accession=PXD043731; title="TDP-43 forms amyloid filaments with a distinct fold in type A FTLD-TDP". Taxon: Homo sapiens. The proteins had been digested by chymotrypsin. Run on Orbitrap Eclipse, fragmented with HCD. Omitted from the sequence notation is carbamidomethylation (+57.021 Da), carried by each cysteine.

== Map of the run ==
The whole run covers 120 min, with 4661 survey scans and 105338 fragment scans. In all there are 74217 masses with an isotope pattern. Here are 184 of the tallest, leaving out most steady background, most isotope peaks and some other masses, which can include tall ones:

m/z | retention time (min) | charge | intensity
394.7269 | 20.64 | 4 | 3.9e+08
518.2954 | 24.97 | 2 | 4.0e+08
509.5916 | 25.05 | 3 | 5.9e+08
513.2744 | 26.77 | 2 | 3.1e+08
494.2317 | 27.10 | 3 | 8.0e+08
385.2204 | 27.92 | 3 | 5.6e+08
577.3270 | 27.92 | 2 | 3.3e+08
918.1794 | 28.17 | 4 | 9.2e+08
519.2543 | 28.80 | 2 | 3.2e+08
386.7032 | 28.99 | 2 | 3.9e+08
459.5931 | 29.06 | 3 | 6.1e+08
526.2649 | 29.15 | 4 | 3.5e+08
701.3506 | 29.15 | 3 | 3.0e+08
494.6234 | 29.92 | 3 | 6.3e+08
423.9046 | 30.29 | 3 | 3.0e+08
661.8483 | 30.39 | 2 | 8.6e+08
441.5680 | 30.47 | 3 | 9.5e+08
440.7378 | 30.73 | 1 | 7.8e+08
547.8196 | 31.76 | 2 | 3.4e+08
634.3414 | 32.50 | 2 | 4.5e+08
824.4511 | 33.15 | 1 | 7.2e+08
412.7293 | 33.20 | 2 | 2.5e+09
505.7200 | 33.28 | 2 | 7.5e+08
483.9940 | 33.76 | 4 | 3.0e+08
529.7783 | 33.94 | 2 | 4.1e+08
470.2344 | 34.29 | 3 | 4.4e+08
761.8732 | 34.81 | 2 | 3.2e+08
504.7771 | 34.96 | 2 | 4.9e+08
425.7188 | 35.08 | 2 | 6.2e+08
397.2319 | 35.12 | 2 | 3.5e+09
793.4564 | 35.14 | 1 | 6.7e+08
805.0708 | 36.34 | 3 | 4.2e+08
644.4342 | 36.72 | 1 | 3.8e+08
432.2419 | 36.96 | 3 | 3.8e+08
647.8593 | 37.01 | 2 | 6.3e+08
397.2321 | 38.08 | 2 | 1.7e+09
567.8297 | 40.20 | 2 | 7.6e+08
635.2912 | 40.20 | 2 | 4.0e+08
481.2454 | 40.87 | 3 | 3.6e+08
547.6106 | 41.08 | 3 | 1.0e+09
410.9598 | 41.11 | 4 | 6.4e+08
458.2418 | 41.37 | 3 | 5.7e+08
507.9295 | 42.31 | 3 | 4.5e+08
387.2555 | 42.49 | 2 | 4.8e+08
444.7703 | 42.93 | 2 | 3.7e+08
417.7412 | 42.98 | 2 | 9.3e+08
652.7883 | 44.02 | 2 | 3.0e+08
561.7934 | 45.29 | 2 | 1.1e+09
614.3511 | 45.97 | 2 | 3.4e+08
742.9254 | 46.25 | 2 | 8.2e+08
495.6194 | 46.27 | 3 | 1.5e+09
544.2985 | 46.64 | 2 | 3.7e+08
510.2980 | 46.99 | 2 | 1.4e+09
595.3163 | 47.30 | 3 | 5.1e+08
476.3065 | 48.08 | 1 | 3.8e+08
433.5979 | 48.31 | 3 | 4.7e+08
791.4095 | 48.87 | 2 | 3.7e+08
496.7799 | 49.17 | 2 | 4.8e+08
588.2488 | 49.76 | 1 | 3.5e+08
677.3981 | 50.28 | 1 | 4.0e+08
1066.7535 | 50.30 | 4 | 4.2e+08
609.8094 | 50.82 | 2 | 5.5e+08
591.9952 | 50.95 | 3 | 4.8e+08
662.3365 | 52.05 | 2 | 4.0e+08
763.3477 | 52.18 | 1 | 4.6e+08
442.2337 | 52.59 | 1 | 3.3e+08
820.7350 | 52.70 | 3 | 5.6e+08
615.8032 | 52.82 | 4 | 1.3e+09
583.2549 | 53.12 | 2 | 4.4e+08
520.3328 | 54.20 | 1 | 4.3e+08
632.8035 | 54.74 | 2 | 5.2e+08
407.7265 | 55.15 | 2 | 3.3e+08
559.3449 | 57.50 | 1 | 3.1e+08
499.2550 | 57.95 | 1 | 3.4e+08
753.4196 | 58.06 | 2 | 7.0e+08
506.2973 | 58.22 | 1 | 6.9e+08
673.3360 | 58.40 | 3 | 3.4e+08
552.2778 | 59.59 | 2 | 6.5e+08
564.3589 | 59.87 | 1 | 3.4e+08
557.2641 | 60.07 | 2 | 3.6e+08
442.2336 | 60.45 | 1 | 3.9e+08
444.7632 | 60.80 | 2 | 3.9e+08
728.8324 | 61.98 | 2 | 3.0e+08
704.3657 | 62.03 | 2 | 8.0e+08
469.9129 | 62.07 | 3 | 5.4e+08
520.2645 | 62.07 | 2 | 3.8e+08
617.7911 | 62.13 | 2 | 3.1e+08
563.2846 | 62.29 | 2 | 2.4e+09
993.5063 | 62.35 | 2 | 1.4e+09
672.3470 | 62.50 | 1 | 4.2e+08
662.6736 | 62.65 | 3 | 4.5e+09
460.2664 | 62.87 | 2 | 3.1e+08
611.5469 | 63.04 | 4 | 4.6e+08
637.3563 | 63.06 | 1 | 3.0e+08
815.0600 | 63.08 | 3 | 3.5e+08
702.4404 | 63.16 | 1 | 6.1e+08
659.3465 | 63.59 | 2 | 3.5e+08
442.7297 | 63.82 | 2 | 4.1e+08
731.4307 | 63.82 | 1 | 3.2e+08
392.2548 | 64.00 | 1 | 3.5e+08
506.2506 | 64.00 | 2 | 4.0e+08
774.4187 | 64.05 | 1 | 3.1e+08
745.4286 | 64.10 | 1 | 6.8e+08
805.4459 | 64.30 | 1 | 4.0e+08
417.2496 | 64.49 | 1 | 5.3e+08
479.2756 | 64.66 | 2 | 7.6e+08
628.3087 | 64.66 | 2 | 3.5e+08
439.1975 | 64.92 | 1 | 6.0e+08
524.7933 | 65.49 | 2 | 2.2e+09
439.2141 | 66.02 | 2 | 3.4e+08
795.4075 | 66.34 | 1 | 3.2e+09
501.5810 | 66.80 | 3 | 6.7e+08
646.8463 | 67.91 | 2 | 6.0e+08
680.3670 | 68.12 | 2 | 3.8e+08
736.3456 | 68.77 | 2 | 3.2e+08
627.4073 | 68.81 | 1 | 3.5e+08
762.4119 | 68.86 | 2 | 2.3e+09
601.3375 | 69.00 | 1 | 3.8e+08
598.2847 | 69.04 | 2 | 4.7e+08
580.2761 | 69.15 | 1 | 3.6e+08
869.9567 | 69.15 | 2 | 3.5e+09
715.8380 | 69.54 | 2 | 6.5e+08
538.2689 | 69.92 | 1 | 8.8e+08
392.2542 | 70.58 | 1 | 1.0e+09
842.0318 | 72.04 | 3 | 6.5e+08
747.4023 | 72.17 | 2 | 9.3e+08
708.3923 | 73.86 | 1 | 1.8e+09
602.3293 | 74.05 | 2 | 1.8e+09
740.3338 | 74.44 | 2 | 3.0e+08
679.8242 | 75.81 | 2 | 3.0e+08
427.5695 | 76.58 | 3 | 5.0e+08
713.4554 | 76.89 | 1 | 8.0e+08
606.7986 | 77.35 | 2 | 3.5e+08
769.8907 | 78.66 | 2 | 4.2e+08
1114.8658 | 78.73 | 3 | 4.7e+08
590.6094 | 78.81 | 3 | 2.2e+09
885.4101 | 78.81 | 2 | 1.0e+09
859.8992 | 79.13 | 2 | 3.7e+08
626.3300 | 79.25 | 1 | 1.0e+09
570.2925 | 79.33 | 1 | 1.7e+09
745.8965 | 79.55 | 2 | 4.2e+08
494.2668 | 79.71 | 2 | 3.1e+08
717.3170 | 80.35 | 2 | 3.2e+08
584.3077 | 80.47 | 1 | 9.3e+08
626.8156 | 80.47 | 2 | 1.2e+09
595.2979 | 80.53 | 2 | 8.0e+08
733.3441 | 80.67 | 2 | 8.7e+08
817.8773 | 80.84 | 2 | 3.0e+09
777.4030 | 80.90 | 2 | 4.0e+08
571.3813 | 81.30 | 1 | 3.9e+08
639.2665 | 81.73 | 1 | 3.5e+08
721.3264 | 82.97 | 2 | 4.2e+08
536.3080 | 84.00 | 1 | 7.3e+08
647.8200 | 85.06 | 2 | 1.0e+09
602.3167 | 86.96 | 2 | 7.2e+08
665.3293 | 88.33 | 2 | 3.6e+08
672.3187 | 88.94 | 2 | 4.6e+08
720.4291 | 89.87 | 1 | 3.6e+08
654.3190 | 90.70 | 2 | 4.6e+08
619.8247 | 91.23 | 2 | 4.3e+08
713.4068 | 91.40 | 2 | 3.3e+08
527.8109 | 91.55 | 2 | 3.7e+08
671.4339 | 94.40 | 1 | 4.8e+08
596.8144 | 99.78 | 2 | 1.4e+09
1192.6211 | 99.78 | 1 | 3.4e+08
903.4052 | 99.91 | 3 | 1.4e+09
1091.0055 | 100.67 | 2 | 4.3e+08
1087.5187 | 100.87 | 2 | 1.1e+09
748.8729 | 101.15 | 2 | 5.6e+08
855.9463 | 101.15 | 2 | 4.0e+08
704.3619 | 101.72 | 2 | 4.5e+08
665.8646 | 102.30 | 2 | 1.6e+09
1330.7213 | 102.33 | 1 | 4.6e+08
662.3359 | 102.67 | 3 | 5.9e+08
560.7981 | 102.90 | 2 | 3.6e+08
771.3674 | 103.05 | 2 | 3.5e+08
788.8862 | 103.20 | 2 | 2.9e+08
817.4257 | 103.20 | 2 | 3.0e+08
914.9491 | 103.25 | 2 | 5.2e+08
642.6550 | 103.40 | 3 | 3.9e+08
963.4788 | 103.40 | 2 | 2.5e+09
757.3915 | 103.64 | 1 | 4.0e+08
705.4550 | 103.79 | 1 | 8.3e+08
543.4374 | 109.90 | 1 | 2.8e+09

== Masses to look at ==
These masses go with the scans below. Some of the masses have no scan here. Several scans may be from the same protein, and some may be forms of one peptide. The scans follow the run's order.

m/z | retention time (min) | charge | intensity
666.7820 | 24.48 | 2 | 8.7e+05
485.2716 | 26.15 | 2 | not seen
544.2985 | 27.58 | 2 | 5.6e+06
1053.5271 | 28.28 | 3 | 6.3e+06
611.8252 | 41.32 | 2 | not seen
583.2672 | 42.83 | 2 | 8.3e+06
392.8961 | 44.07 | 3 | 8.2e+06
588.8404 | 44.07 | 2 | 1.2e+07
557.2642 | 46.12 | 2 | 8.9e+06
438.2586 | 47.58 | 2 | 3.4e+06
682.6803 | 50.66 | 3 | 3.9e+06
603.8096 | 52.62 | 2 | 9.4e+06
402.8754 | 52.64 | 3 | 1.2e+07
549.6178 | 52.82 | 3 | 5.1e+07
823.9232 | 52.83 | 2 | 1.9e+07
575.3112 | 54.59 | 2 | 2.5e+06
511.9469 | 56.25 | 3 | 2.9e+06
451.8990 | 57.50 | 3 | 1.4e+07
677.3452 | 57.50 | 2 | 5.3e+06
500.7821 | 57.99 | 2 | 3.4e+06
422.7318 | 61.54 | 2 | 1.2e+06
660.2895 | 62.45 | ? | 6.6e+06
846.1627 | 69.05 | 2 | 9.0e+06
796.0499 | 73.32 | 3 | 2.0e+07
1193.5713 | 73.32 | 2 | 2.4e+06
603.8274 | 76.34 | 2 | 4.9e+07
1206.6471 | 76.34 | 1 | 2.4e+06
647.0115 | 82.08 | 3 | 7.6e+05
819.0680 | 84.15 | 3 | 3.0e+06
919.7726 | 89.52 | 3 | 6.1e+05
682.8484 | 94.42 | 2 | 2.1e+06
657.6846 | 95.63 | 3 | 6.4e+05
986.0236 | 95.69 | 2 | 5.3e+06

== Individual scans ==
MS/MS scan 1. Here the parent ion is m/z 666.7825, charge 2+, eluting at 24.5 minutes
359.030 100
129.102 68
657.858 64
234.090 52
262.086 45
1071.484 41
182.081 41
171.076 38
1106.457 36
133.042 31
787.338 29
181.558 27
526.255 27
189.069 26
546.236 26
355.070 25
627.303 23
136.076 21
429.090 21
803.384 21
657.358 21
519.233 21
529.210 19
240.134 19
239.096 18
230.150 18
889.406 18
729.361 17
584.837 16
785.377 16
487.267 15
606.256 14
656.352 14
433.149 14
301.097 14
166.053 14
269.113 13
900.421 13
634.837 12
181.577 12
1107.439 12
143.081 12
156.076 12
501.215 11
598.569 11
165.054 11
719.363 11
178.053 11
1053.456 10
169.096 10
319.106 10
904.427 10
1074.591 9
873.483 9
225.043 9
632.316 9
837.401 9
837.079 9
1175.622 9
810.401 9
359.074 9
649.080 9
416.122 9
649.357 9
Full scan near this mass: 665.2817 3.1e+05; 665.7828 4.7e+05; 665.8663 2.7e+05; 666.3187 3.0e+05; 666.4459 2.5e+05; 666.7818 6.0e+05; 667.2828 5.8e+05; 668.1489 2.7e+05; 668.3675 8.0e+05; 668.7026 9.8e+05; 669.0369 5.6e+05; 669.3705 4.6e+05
Putative peptide: CTGNLCTKESY
Probability correct: 99%
Annotation: y1 +Y (182.081), y2 +S (269.113), y4 +KE (526.255), y5 +T (627.303), y6 +C (787.338), y7 +L (900.421), y9 +GN (1071.484), b2 +CT (262.086), b3 +G (319.106), b4 +N (433.149), b5 +L (546.236), y9-H2O (1053.456), b3-H2O (301.097), b4-NH3 (416.122), b5-NH3 (529.210), a1 (133.042), a2 (234.090), immonium Y (136.076)

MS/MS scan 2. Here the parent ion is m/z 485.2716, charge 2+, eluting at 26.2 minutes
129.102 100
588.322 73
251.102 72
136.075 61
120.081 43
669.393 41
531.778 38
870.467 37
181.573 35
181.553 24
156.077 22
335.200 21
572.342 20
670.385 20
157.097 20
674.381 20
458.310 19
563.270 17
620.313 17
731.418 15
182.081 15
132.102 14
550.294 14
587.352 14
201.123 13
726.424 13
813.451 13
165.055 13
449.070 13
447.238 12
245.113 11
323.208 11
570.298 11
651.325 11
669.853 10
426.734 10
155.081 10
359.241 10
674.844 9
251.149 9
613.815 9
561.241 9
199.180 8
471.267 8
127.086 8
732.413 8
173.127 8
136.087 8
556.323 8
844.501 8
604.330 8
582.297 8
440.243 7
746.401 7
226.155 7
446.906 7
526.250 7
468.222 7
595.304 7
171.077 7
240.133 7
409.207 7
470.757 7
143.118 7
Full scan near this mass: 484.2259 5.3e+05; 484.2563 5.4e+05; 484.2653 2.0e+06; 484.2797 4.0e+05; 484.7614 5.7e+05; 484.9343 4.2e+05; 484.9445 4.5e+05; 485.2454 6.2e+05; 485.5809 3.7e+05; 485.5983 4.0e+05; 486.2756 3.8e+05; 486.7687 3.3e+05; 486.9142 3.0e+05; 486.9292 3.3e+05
Putative peptide: VGSGPPKGTGL
Probability correct: 99%
Annotation: y1 +L (132.102), y6 (572.342), y7 +P (669.393), y7++ (335.200), y8 +G (726.424), y9 +S (813.451), y10 +G (870.467), b2 +VG (157.097), y10-H2O++ (426.734), a2 (129.102), int PPK (323.208)

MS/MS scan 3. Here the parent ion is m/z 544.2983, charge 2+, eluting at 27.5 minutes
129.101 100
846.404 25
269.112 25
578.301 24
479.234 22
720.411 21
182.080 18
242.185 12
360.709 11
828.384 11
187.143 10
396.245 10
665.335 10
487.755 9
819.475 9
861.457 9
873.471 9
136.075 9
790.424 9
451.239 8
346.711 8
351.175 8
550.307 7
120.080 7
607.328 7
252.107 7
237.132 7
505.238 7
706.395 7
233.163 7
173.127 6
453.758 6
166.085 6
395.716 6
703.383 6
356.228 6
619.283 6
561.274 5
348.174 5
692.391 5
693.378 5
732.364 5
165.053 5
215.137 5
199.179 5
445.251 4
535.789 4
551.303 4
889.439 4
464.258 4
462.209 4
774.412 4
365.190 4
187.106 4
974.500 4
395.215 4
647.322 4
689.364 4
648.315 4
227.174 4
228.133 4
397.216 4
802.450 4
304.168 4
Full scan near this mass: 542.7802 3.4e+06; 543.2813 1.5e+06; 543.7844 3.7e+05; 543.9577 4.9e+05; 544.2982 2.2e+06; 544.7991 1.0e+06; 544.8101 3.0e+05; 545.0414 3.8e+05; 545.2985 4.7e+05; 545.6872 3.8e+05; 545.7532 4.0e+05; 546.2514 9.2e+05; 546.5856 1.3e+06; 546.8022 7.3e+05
Putative peptide: LKNLNHVSY
Probability correct: 99%
Annotation: y1 +Y (182.080), y2 +S (269.112), y4 +HV (505.238), y5 +N (619.283), y6 +L (732.364), y7 +N (846.404), y8 +K (974.500), y8++ (487.755), b2 +LK (242.185), b3 +N (356.228), b6 +LNH (720.411), b6++ (360.709), b7 +V (819.475), b8++ +S (453.758), b6-NH3 (703.383), b7-NH3 (802.450), int NHV (351.175), int LNH (365.190), int LNHV (464.258), int NLNH (479.234), immonium Y (136.075)

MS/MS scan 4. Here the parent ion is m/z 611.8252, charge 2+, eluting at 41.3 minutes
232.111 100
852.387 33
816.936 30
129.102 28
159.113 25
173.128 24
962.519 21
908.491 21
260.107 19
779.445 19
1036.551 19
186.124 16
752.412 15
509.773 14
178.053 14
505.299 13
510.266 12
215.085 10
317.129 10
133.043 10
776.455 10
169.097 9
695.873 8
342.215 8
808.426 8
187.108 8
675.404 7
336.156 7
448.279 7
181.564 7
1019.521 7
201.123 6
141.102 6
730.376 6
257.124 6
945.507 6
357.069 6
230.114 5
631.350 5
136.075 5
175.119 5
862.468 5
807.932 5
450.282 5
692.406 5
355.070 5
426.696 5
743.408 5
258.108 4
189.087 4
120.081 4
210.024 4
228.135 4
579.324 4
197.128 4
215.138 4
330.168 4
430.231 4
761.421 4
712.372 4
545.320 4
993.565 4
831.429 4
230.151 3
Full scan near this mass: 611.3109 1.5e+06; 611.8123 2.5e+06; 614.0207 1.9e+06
Putative peptide: SVQESLERKF
Probability correct: 99%
Annotation: y3 +RKF (450.282), y4 +E (579.324), y5 +L (692.406), y6 +S (779.445), y7 +E (908.491), y8 +Q (1036.551), b2 +SV (187.108), y6-H2O (761.421), y8-NH3 (1019.521), y8-H2O++ (509.773), y8-NH3++ (510.266), b2-H2O (169.097), a2 (159.113), int ESL (330.168), immonium F (120.081)
Likely co-fragmented peptide: CVGETGLGKSTL (2+), giving b2 (260.107), b3 (317.129), y4 (448.279), y5 (505.299), y7 (675.404), y8 (776.455), y10 (962.519)

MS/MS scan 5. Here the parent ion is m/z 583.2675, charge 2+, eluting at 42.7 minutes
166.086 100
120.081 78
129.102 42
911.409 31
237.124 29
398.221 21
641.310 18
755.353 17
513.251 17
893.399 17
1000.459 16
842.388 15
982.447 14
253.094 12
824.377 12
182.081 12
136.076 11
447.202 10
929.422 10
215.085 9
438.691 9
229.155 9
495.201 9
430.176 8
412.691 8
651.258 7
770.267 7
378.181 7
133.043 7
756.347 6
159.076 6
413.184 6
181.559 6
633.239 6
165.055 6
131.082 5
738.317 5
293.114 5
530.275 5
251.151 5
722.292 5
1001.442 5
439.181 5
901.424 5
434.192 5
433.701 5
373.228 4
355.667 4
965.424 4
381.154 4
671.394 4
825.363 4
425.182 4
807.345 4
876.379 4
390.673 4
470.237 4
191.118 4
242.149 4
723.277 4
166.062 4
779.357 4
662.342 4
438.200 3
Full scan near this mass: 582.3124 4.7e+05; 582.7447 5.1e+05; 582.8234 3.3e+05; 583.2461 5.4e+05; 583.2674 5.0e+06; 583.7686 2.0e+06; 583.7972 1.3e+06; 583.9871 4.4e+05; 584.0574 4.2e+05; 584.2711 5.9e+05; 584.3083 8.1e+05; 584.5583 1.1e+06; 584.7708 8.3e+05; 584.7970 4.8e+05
Putative peptide: FLHDQNSSAF
Probability correct: 99%
Annotation: y1 +F (166.086), y2 +A (237.124), b3 +FLH (398.221), b4 +D (513.251), b5 +Q (641.310), b6 +N (755.353), b6++ (378.181), b7 +S (842.388), b8 +S (929.422), b9 +A (1000.459), y9-NH3 (1001.442), b7-H2O (824.377), b7-NH3 (825.363), b7-H2O++ (412.691), b7-NH3++ (413.184), b8-H2O (911.409), b9-H2O (982.447), a8 (901.424), int SA-CO (131.082), int SA (159.076), int LH (251.151), int HD (253.094), int HDQ (381.154), int HDQN (495.201), immonium F (120.081)

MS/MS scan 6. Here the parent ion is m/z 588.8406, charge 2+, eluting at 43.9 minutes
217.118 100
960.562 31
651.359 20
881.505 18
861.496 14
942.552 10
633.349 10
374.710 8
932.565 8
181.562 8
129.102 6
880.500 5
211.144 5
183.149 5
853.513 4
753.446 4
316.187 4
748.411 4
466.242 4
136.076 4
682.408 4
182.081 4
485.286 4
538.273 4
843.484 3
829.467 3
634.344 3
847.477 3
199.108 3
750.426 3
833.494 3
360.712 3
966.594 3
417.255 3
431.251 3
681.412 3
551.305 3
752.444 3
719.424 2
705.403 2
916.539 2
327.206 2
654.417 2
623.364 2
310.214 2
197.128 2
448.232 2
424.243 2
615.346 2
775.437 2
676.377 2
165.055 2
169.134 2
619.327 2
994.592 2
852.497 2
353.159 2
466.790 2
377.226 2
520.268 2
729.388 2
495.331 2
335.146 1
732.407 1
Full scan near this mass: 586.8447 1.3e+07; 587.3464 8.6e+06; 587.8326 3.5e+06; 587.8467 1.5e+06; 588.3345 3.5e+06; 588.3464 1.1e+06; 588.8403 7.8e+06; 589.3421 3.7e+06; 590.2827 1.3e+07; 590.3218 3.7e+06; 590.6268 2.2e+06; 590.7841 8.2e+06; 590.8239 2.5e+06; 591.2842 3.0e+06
Putative peptide: GKHGGTIPIVPT
Probability correct: 90%
Annotation: y2 +PT (217.118), y3 +V (316.187), b6 (538.273), b7 +I (651.359), b8 +P (748.411), b8++ (374.710), b9 +I (861.496), b9++ (431.251), b10 +V (960.562), y2-H2O (199.108), b6-H2O (520.268), b7-H2O (633.349), b9-H2O (843.484), b10-H2O (942.552), a7 (623.364), a9 (833.494), a10 (932.565), int VP-CO (169.134), int IP-CO (183.149), int VP (197.128), int IP (211.144), int PIV (310.214), int HGGT (353.159)

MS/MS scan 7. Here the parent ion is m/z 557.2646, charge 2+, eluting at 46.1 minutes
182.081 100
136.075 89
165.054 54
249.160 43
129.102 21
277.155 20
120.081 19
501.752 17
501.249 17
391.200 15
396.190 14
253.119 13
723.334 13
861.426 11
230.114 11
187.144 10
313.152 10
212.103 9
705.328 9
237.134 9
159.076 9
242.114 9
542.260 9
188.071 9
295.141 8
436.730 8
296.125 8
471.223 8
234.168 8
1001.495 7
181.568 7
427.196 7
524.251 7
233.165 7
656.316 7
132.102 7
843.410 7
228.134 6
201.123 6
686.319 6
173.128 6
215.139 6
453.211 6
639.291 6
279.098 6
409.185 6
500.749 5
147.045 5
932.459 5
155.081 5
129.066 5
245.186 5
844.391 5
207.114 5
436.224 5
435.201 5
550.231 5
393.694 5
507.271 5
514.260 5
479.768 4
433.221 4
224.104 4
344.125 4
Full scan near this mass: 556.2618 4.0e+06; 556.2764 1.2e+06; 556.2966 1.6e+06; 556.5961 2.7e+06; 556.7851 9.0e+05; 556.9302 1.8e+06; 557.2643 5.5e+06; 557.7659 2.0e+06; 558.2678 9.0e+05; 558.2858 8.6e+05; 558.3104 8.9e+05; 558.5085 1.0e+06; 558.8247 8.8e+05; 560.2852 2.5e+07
Putative peptide: YINPGSATGAY
Probability correct: 90%
Annotation: y1 +Y (182.081), y2 +A (253.119), y8 (723.334), b2 +YI (277.155), b3 +N (391.200), b9 (861.426), b10 +A (932.459), y8-H2O (705.328), b4-NH3 (471.223), b7-NH3 (686.319), b9-H2O (843.410), b9-NH3 (844.391), a2 (249.160), int GA (129.066), int PG (155.081), int SA (159.076), int NP (212.103), int PGS-H2O (224.104), int IN (228.134), int ATG (230.114), int PGS (242.114), int PGSA (313.152), immonium Y (136.075)

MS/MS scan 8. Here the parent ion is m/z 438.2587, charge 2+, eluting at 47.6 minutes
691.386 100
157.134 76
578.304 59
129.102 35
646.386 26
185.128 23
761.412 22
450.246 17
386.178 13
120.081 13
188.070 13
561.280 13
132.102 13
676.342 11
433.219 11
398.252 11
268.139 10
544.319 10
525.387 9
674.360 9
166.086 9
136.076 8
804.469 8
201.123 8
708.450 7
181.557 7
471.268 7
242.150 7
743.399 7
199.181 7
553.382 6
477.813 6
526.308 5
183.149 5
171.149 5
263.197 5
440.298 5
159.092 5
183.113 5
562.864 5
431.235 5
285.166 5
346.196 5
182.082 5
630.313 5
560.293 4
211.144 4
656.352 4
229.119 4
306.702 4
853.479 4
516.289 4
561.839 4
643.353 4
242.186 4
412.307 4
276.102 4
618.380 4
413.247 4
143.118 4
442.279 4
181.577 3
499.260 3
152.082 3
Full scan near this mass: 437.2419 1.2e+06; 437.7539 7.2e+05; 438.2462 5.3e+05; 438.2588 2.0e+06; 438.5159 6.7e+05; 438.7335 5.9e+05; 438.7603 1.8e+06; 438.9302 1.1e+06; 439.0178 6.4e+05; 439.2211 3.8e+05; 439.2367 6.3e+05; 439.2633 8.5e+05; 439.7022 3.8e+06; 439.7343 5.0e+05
Putative peptide: ALLQRQF
Probability correct: 99%
Annotation: y1 +F (166.086), y3 +RQ (450.246), y4 +Q (578.304), y5 +L (691.386), y5++ (346.196), y6 +L (804.469), b2 +AL (185.128), y3-NH3 (433.219), y4-H2O (560.293), y4-NH3 (561.280), y5-NH3 (674.360), a2 (157.134), int LQ (242.150), int QR (285.166), int LQR (398.252), int LQRQ (526.308), immonium F (120.081)

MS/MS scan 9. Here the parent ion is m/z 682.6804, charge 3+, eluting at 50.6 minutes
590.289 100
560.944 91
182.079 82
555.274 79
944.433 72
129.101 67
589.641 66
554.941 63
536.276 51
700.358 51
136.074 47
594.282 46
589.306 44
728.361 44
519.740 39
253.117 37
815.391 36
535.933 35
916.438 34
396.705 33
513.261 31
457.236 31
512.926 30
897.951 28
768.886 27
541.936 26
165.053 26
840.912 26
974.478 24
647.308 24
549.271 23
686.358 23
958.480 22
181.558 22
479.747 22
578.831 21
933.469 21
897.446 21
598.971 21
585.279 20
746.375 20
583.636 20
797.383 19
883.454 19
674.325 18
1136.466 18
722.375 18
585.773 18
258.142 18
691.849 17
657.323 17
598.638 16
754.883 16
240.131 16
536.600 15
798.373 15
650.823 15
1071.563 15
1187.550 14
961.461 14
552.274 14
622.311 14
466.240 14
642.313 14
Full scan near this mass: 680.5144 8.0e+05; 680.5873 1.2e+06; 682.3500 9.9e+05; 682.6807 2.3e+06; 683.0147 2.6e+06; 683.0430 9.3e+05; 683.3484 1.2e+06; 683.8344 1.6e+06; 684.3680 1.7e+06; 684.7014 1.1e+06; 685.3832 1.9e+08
Putative peptide: QDRISGASEKDIVHSGLAY
Probability correct: 99%
Annotation: y1 +Y (182.079), y2 +A (253.117), y6 (647.308), y7 +V (746.375), y9 +DI (974.478), b6 (657.323), b7 +A (728.361), b8 +S (815.391), b9 +E (944.433), b11 +KD (1187.550), b11++ (594.282), b12++ +I (650.823), b13++ +V (700.358), b14++ +H (768.886), b16++ +SG (840.912), b17++ +L (897.446), b8-H2O (797.383), b8-NH3 (798.373), b11-H2O++ (585.279), b11-NH3++ (585.773), b12-NH3++ (642.313), b13-NH3++ (691.849), a9 (916.438), int ISG-H2O (240.131), int ISG (258.142), immonium Y (136.074), b17++ M+1 (897.951)

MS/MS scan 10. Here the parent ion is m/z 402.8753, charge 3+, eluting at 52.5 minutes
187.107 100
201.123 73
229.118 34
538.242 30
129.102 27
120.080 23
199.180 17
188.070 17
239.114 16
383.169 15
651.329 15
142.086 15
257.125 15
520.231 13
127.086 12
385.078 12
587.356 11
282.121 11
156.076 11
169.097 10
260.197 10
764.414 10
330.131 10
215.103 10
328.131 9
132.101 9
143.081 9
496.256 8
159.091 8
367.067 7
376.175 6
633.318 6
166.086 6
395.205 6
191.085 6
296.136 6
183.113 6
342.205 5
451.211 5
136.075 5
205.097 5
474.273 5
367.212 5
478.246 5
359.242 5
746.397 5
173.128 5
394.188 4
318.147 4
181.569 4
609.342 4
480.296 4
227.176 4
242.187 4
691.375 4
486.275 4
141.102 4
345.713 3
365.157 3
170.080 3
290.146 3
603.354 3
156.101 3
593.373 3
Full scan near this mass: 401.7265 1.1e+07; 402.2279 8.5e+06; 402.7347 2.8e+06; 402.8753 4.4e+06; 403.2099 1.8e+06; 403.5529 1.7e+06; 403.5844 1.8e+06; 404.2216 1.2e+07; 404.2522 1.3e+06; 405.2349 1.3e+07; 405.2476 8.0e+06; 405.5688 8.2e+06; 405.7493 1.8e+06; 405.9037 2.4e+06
Putative peptide: DVDILISGHTH
Probability correct: 99%
Annotation: y1 +H (156.076), y2 +T (257.125), y3 +H (394.188), y4 +G (451.211), y5 +S (538.242), y6 +I (651.329), y7 +L (764.414), b2 +DV (215.103), b3 +D (330.131), y2-H2O (239.114), y3-H2O (376.175), y5-H2O (520.231), y6-H2O (633.318), y7-H2O (746.397), a2 (187.107), int SGH (282.121), int GHT (296.136), int DIL (342.205), int SGHT (383.169), int ISGH (395.205)

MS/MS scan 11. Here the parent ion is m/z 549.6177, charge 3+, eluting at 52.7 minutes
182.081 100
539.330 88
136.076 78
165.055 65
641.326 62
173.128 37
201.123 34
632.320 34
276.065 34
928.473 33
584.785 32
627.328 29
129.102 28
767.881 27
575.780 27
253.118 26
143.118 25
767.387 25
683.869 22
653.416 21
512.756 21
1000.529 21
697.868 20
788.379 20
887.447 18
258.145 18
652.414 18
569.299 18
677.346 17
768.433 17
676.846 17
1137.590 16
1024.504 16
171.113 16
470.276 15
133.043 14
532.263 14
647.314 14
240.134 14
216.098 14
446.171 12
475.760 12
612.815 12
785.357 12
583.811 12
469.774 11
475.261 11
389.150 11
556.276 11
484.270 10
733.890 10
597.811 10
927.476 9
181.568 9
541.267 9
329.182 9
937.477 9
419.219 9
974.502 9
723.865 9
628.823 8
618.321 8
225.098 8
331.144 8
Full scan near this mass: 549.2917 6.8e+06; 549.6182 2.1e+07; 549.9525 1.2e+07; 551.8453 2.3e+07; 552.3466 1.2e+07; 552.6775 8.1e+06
Against scan 9, the neutral mass is about 399.19 Da lighter. Recurring here: scan 9's y1, y2 and y6. Shifted by that mass, divided by the ion's charge: that scan's b7 to 329.182 (b4 here), b11 to 788.379 (b8 here), b14++ to 569.299 (b11++ here), b16++ to 641.326 (b13++ here), b17++ to 697.868 (b14++ here).
Putative peptide: ISGASEKDIVHSGLAY
Probability correct: 99%
Annotation: y1 +Y (182.081), y2 +A (253.118), y6 (647.314), y9 +DIV (974.502), y14++ (723.865), y15++ +S (767.387), b2 +IS (201.123), b3 +G (258.145), b4 +A (329.182), b8 (788.379), b10 +IV (1000.529), b11 +H (1137.590), b11++ (569.299), b12++ +S (612.815), b13++ +G (641.326), b14++ +L (697.868), b3-H2O (240.134), b13-H2O++ (632.320), a2 (173.128), int GL-CO (143.118), int GL (171.113), int SGA (216.098), int HS (225.098), immonium Y (136.076)

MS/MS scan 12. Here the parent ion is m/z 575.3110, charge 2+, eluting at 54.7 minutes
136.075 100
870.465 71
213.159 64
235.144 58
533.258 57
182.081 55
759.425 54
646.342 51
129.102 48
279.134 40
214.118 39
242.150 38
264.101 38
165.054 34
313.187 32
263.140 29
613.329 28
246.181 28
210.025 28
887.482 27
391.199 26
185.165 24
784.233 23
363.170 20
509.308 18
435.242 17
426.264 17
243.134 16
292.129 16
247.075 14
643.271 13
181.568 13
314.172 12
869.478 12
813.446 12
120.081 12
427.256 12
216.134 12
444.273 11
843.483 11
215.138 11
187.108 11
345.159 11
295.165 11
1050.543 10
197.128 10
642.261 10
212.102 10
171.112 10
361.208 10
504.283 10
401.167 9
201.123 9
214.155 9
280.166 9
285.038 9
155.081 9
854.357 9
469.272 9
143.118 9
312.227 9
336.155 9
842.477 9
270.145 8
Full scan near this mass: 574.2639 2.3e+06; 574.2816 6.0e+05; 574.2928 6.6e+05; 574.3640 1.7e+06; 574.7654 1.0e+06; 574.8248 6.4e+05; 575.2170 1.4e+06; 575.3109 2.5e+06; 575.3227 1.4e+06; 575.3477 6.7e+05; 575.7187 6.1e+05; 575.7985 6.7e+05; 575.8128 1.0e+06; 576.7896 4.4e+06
Putative peptide: VYQLIGDDVK
Probability correct: 99%
Annotation: y2 +VK (246.181), y3 +D (361.208), y5 +GD (533.258), y6 +I (646.342), y7 +L (759.425), y8 +Q (887.482), y9 +Y (1050.543), b2 +VY (263.140), b3 +Q (391.199), b4 +L (504.283), y1-H2O (129.102), y8-H2O (869.478), y8-NH3 (870.465), y8-H2O++ (435.242), a2 (235.144), int IGDD (401.167), immonium Y (136.075)

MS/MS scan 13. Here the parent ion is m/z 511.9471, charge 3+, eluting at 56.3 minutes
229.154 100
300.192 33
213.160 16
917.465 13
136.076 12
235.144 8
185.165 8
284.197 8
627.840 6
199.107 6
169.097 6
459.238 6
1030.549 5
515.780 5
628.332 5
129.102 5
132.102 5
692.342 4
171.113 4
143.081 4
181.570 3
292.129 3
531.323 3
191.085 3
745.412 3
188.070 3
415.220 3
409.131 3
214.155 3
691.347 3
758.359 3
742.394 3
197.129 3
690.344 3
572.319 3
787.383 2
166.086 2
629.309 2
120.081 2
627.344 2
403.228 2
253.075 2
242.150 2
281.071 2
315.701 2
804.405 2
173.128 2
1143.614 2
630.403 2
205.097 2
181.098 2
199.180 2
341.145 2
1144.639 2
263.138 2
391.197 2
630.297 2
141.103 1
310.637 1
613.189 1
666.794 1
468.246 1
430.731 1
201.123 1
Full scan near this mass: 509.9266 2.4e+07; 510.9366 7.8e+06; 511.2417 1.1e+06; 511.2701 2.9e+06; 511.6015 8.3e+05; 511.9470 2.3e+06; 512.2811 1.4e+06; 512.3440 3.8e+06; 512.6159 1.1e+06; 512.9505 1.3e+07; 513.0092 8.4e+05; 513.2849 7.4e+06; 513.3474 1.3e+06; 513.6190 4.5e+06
Compared with scan 12, this peptide measures about 384.21 Da heavier. The peaks in common include that scan's b2 and b3. Shifted by that mass: that scan's y3 to 745.412 (y6 here), y5 to 917.465 (y8 here), y6 to 1030.549 (y9 here).
Putative peptide: VYQLIGDDVKVER
Probability correct: 99%
Annotation: y3 +VER (403.228), y4 +K (531.323), y5++ +V (315.701), y6 +D (745.412), y7++ +D (430.731), y8 +G (917.465), y8++ (459.238), y9 +I (1030.549), y9++ (515.780), y10++ +L (572.319), b2 +VY (263.138), b3 +Q (391.197), y11-H2O++ (627.344), y11-NH3++ (627.840), a2 (235.144), int LIG (284.197), immonium Y (136.076)

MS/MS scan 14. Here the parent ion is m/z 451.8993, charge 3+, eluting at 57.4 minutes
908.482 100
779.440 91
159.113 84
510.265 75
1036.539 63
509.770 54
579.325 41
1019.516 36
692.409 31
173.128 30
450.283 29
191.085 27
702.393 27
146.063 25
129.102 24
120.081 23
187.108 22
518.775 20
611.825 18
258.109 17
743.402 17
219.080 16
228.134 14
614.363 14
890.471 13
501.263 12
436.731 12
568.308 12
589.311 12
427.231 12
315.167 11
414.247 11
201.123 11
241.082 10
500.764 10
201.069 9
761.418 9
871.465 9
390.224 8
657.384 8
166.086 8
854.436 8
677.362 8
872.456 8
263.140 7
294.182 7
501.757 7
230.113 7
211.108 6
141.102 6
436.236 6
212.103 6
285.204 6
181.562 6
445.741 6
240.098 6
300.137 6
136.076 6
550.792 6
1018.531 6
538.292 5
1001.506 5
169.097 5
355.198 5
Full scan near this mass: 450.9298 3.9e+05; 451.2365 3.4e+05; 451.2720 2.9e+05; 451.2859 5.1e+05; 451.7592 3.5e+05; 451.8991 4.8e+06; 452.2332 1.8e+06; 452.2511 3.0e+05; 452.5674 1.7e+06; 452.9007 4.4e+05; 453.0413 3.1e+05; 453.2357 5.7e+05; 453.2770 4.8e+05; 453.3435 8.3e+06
Compared with scan 4, this peptide measures about 131.04 Da heavier. Recurring here: scan 4's y3, y4, y5, y6, y7 and y8.
Putative peptide: MSVQESLERKF
Probability correct: 99%
Annotation: y1 +F (166.086), y2 +K (294.182), y3 +R (450.283), y4 +E (579.325), y5 +L (692.409), y6 +S (779.440), y6++ (390.224), y7 +E (908.482), y8 +Q (1036.539), y8++ (518.775), y9++ +V (568.308), y10++ +S (611.825), b2 +MS (219.080), y7-H2O (890.471), y7-H2O++ (445.741), y8-H2O (1018.531), y8-NH3 (1019.516), y8-H2O++ (509.770), y8-NH3++ (510.265), b2-H2O (201.069), b3-H2O (300.137), a2 (191.085), int SV-CO (159.113), int SV-H2O (169.097), int SL-CO (173.128), int SV (187.108), int SL (201.123), int VQ (228.134), int QE-CO (230.113), int QE-H2O (240.098), int QE (258.109), int RK (285.204), int SVQ (315.167), int ERK (414.247), immonium F (120.081)

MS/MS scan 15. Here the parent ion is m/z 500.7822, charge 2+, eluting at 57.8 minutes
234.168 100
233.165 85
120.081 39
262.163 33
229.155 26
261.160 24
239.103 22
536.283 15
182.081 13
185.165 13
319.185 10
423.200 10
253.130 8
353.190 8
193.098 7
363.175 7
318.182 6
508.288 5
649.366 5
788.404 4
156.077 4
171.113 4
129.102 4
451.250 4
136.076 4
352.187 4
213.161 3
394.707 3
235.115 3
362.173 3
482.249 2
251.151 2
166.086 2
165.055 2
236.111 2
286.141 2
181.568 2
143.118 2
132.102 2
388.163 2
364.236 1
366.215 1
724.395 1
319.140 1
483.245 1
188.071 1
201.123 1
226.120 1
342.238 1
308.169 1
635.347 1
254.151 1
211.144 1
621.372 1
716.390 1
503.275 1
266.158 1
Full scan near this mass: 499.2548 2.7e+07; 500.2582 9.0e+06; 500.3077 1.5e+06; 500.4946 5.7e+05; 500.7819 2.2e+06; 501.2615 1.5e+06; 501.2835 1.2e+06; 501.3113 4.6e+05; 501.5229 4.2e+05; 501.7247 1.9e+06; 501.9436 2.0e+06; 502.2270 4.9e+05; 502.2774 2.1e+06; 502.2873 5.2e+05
Putative peptide: VLGDLHIPH
Probability correct: 90%
Annotation: y1 +H (156.077), y2 +P (253.130), y3 +I (366.215), y4 +H (503.275), y7 +GDL (788.404), y7++ (394.707), y8++ +L (451.250), b2 +VL (213.161), b6 (635.347), b6++ (318.182), a2 (185.165)

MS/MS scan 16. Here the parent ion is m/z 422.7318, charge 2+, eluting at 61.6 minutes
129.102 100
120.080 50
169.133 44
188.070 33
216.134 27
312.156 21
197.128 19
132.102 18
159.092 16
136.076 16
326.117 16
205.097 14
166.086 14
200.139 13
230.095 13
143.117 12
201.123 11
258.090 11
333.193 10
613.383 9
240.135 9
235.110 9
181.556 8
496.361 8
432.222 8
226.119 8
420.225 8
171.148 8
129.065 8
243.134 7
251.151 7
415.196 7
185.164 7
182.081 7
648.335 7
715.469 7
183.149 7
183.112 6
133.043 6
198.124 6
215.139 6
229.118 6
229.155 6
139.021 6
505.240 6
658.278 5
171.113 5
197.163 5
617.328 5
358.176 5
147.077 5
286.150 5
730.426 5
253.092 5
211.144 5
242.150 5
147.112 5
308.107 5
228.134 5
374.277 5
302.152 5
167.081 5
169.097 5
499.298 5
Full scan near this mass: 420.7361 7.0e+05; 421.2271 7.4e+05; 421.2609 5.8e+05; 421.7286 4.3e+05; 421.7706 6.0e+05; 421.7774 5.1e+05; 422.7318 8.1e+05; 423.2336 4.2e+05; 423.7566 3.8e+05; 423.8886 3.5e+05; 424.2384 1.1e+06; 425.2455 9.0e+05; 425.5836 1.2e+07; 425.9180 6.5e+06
Putative peptide: PVDLSKW
Probability correct: 99%
Annotation: y1 +W (205.097), y2 +K (333.193), y3 +S (420.225), y5 +DL (648.335), b2 +PV (197.128), b3 +D (312.156), a2 (169.133), immonium W (159.092)

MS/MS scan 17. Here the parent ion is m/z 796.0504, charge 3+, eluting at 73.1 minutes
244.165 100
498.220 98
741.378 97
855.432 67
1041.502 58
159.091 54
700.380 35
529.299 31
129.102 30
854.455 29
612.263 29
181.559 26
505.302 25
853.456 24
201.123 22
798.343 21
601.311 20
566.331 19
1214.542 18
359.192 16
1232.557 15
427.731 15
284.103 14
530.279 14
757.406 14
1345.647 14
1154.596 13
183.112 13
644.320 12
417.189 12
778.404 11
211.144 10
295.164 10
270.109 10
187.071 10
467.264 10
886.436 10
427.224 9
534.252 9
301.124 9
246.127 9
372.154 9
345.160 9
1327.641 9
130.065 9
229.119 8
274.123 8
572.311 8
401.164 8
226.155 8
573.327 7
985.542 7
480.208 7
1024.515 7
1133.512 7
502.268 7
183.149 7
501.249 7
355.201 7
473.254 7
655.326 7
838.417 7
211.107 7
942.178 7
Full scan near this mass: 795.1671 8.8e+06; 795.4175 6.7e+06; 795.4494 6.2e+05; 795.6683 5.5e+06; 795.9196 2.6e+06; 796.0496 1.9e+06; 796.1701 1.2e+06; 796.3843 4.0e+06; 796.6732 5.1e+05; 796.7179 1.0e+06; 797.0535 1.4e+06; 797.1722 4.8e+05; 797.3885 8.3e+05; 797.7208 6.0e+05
Putative peptide: GAKCIAVGESDGSIWNPDGIDPK
Probability correct: 99%
Annotation: y2 +PK (244.165), y3 +D (359.192), y5 +GI (529.299), y6 +D (644.320), y7 +P (741.378), y8 +N (855.432), y9 +W (1041.502), y10 +I (1154.596), b4 (417.189), b5 +I (530.279), b6 +A (601.311), b7 +V (700.380), b8 +G (757.406), b9 +E (886.436), b13 (1232.557), b14 +I (1345.647), y1-H2O (129.102), y2-H2O (226.155), b13-H2O (1214.542), b14-H2O (1327.641), int SI-H2O (183.112), int GE (187.071), int SI (201.123), int ID (229.119), int CI-CO (246.127), int PDG (270.109), int CI (274.123), int CIA (345.160), int DGID (401.164), int AKCI (473.254), int PDGID (498.220), int SIWN (501.249), immonium W (159.091)

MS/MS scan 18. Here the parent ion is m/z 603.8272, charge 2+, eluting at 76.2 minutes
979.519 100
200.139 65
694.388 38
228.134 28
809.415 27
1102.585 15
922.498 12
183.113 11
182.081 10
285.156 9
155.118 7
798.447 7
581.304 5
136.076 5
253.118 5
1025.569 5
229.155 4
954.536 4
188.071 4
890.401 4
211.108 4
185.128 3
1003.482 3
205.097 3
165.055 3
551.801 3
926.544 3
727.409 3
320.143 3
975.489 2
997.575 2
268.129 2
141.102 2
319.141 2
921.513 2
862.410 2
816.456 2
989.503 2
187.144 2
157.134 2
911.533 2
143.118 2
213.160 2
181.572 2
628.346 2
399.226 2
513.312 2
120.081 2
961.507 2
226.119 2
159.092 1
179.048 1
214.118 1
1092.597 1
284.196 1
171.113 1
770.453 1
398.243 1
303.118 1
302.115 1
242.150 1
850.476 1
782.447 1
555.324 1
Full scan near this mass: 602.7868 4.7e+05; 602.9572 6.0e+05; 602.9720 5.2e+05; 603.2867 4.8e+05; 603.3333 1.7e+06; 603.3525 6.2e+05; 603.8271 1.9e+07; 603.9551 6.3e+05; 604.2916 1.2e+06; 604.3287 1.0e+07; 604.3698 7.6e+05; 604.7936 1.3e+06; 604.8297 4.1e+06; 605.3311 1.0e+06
Putative peptide: NLGLDLRTAAY
Probability correct: 99%
Annotation: y1 +Y (182.081), y2 +A (253.118), y5 +RTA (581.304), y6 +L (694.388), y7 +D (809.415), y8 +L (922.498), y9 +G (979.519), y10 +L (1092.597), b2 +NL (228.134), b3 +G (285.156), b4 +L (398.243), b7 +DLR (782.447), b9 +TA (954.536), b10 +A (1025.569), y9-H2O (961.507), b2-NH3 (211.108), b3-NH3 (268.129), a2 (200.139), a9 (926.544), a10 (997.575), int LG-CO (143.118), int LG (171.113), int LGL (284.196), int LGLD (399.226), immonium Y (136.076)

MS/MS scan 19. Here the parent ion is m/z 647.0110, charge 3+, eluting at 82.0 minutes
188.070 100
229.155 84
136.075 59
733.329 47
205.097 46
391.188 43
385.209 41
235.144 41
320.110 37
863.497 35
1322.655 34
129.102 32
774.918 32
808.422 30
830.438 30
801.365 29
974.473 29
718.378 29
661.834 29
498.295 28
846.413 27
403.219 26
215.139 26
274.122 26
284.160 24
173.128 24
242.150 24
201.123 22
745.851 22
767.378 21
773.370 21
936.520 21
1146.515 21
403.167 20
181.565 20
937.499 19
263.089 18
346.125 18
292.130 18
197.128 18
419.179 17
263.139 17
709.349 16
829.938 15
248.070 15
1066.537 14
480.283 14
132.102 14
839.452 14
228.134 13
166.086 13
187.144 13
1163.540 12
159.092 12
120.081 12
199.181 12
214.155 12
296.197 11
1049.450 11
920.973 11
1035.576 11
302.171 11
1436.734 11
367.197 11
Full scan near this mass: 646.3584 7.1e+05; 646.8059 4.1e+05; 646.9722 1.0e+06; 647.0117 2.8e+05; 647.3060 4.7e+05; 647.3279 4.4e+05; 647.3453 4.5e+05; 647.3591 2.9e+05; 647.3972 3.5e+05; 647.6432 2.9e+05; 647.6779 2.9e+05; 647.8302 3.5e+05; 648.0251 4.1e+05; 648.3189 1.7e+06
Relative to scan 13, this peptide measures about 405.19 Da heavier. Recurring here: that scan's b2. Moved by the same mass, divided by the ion's charge: scan 13's y3 to 808.422 (y6 here), y4 to 936.520 (y7 here), y8 to 1322.655 (y11 here), y8++ to 661.834 (y11++ here), y9++ to 718.378 (y12++ here).
Putative peptide: VYQLIGDDVKVERIEY
Probability correct: 99%
Annotation: y5 (709.349), y6 +V (808.422), y7 +K (936.520), y8 +V (1035.576), y11 +GDD (1322.655), y11++ (661.834), y12++ +I (718.378), y13++ +L (774.918), b2 +VY (263.139), y14-H2O++ (829.938), y14-NH3++ (830.438), a2 (235.144), immonium Y (136.075)
Likely co-fragmented peptide: RNEFGEIQGDKSEMIW (3+), giving y1 (205.097), b6 (733.329), b7 (846.413), b8 (974.473), b10 (1146.515)

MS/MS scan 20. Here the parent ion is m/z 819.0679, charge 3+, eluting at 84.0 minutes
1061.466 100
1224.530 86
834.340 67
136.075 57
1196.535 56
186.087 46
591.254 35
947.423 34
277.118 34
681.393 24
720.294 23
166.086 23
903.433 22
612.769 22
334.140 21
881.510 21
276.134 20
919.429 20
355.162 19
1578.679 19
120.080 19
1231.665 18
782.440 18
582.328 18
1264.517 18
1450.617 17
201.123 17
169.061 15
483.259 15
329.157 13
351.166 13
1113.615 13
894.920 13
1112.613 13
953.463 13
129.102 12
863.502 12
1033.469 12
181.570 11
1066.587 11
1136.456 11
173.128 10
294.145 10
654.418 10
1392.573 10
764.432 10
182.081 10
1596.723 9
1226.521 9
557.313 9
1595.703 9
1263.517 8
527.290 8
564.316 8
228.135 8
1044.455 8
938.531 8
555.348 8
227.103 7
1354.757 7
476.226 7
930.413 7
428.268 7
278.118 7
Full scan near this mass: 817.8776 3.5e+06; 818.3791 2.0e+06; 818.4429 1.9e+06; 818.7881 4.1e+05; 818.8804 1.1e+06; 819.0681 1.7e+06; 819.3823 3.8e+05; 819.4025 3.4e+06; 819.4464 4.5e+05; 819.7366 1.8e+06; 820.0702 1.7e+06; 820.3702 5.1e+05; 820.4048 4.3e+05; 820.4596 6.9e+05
Putative peptide: RGDFDENLNYPEQKVVTVGQF
Probability correct: 99%
Annotation: y1 +F (166.086), y2 +Q (294.145), y3 +G (351.166), y11 (1231.665), b3 +RGD (329.157), b4 +F (476.226), b5 +D (591.254), b6 +E (720.294), b7 +N (834.340), b8 +L (947.423), b9 +N (1061.466), b10 +Y (1224.530), b10++ (612.769), b12 +PE (1450.617), b13 +Q (1578.679), b15++ +KV (903.433), y2-H2O (276.134), y2-NH3 (277.118), y3-NH3 (334.140), b15-NH3++ (894.920), a8 (919.429), a9 (1033.469), a10 (1196.535), int VT-CO (173.128), int GQ (186.087), int VT (201.123), int PE (227.103), int NL (228.135), int PEQ (355.162), int PEQK (483.259), int PEQKV (582.328), int PEQKVV (681.393), immonium F (120.080), immonium Y (136.075)

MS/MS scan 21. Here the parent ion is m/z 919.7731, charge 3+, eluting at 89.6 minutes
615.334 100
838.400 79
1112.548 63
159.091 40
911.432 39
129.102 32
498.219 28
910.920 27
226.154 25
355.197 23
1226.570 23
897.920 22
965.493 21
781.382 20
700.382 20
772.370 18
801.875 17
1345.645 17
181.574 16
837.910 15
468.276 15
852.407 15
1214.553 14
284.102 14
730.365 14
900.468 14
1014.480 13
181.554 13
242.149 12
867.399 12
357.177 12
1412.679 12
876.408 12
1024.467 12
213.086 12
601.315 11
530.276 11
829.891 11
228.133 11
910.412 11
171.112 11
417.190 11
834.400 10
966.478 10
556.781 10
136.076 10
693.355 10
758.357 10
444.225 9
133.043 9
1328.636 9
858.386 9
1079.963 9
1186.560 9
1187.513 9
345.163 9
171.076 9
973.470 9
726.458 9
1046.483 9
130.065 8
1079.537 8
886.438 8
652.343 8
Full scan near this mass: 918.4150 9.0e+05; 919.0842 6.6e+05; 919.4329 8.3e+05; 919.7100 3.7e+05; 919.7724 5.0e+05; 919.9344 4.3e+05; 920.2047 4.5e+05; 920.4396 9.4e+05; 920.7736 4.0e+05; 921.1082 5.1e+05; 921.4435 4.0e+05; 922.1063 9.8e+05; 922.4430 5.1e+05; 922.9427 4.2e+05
Relative to scan 17, this peptide measures about 371.17 Da heavier. Recurring here: that scan's b4, b5, b6, b7, b9 and b14. Moved by the same mass: scan 17's y2 to 615.334 (y5 here), y3 to 730.365 (y6 here), y5 to 900.468 (y8 here), y7 to 1112.548 (y10 here), y9 to 1412.679 (y12 here).
Putative peptide: GAKCIAVGESDGSIWNPDGIDPKELE
Probability correct: 90%
Annotation: y5 (615.334), y6 +D (730.365), y8 +GI (900.468), y10 +PD (1112.548), y10++ (556.781), y12 +WN (1412.679), b4 (417.190), b5 +I (530.276), b6 +A (601.315), b7 +V (700.382), b9 +GE (886.438), b10 +S (973.470), b14 (1345.645), b20++ (1014.480), y6-NH3++ (357.177), b13-H2O (1214.553), b14-NH3 (1328.636), int AVG (228.133), int PKE (355.197), int CIAV (444.225), int PDGID (498.219), immonium C(cam) (133.043), immonium W (159.091)

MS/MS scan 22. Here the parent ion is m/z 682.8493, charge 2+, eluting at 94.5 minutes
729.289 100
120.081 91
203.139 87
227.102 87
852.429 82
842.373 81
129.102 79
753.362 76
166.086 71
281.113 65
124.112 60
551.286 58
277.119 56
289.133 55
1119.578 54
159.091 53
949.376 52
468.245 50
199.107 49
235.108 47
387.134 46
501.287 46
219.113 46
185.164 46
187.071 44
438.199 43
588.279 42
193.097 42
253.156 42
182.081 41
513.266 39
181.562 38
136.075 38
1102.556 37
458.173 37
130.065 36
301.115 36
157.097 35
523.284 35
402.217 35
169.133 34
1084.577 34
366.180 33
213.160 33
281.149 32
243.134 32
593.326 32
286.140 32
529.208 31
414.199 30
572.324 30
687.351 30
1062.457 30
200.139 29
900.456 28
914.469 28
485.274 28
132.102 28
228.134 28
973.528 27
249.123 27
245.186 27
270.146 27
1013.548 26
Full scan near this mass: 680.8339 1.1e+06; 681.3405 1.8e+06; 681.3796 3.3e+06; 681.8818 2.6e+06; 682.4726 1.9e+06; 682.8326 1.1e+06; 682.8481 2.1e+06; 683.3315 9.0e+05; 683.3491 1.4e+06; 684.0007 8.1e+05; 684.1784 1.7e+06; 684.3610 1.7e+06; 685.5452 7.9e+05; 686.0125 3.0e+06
Putative peptide: VGENLVCKIADF
Probability correct: 99%
Annotation: y1 +F (166.086), y2 +D (281.113), y5 +KIA (593.326), y6 +C (753.362), y7 +V (852.429), b2 +VG (157.097), b3 +E (286.140), b5 +NL (513.266), b8 +VCK (900.456), b9 +I (1013.548), b10 +A (1084.577), a2 (129.102), a5 (485.274), int GEN (301.115), int CKI (402.217), int GENL (414.199), int LVCK (501.287), immonium F (120.081)

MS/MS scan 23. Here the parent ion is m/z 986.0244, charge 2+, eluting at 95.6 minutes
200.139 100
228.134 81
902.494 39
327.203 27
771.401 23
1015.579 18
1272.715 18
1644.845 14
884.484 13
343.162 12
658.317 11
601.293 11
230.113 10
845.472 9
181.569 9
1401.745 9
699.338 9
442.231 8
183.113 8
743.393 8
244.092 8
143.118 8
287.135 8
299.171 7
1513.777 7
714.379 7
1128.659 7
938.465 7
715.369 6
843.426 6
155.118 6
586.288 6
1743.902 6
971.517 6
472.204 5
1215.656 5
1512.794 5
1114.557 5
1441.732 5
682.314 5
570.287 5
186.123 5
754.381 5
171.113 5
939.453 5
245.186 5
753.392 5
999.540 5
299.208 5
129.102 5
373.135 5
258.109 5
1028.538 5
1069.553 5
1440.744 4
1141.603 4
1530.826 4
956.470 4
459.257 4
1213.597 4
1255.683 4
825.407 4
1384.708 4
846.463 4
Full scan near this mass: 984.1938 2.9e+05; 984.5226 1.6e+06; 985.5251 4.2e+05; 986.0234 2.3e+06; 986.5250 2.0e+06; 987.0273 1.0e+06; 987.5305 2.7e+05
Putative peptide: NIVDQEGSLLGKGETQGLL
Probability correct: 99%
Annotation: y2 +LL (245.186), y8 (845.472), y9 +G (902.494), y10 +L (1015.579), y11 +L (1128.659), y13 +GS (1272.715), y14 +E (1401.745), y16 +DQ (1644.845), y17 +V (1743.902), b2 +NI (228.134), b3 +V (327.203), b4 +D (442.231), b5 +Q (570.287), b6 +E (699.338), b9 +GSL (956.470), b10 +L (1069.553), b14 (1440.744), b15++ +T (771.401), y9-H2O (884.484), y13-NH3 (1255.683), y15-NH3 (1512.794), b9-H2O (938.465), a2 (200.139), a3 (299.208), int LG-CO (143.118), int LG (171.113), int GK (186.123), int TQ (230.113), int DQ (244.092), int QE (258.109), int TQG (287.135), int QGL (299.171), int VDQ (343.162), int DQE (373.135), int VDQE (472.204)

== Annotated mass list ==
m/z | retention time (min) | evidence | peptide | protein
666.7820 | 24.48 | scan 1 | CTGNLCTKESY | VPS29
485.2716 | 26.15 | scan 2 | VGSGPPKGTGL | PEBP1
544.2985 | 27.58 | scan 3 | LKNLNHVSY | GLUD1 (or a close relative)
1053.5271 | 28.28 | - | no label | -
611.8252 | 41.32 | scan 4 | SVQESLERKF | GLUD1 (or a close relative)
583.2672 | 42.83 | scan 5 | FLHDQNSSAF | SUGP2
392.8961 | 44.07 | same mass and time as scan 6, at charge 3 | GKHGGTIPIVPT | GLUD1 (or a close relative)
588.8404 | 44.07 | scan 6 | GKHGGTIPIVPT | GLUD1 (or a close relative)
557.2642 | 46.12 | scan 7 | YINPGSATGAY | VPS29
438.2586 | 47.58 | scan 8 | ALLQRQF | VPS29
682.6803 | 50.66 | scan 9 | QDRISGASEKDIVHSGLAY | GLUD1
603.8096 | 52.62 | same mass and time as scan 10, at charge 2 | DVDILISGHTH | VPS29
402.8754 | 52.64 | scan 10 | DVDILISGHTH | VPS29
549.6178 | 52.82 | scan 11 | ISGASEKDIVHSGLAY | GLUD1
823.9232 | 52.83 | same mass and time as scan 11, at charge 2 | ISGASEKDIVHSGLAY | GLUD1
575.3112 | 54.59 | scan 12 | VYQLIGDDVK | VPS29
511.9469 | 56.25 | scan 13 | VYQLIGDDVKVER | VPS29
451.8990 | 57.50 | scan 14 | MSVQESLERKF | GLUD1
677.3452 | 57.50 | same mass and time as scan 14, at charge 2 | MSVQESLERKF | GLUD1
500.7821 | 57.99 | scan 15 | VLGDLHIPH | VPS29
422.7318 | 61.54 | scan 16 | PVDLSKW | PEBP1
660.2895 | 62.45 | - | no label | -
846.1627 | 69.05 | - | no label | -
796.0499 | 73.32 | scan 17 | GAKCIAVGESDGSIWNPDGIDPK | GLUD1 (or a close relative)
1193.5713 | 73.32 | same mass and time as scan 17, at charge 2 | GAKCIAVGESDGSIWNPDGIDPK | GLUD1 (or a close relative)
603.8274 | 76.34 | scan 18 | NLGLDLRTAAY | GLUD1 (or a close relative)
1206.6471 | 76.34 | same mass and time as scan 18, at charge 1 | NLGLDLRTAAY | GLUD1 (or a close relative)
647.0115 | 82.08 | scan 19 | VYQLIGDDVKVERIEY | VPS29
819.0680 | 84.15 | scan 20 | RGDFDENLNYPEQKVVTVGQF | VPS29
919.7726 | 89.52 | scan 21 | GAKCIAVGESDGSIWNPDGIDPKELE | GLUD1 (or a close relative)
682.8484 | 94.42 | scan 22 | VGENLVCKIADF | YES1
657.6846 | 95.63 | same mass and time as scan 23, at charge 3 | NIVDQEGSLLGKGETQGLL | SUGP2
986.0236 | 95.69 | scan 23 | NIVDQEGSLLGKGETQGLL | SUGP2

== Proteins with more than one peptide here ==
- Scans 1, 7, 8, 10, 12, 13, 15, 19 and 20: 9 peptides of Vacuolar protein sorting-associated protein 29 (VPS29, Q9UBQ0). These scans cover residues 5-13, 36-46, 60-80, 100-117, 129-139 and 164-179 of its 182 residues.
- Scans 2 and 16: 2 peptides of Phosphatidylethanolamine-binding protein 1 (PEBP1, P30086). These scans cover residues 2-8 and 107-117 of its 187 residues.
- Scans 3, 4, 6, 9, 11, 14, 17, 18 and 21: 9 peptides of Glutamate dehydrogenase 1, mitochondrial (GLUD1, P00367). These scans cover residues 324-349, 443-451, 468-490, 494-512 and 529-539 of its 558 residues. 6 of the peptides could also come from a close relative.
- Scans 5 and 23: 2 peptides of SURP and G-patch domain-containing protein 2 (SUGP2, Q8IX01). These scans cover residues 217-235 and 818-827 of its 1082 residues.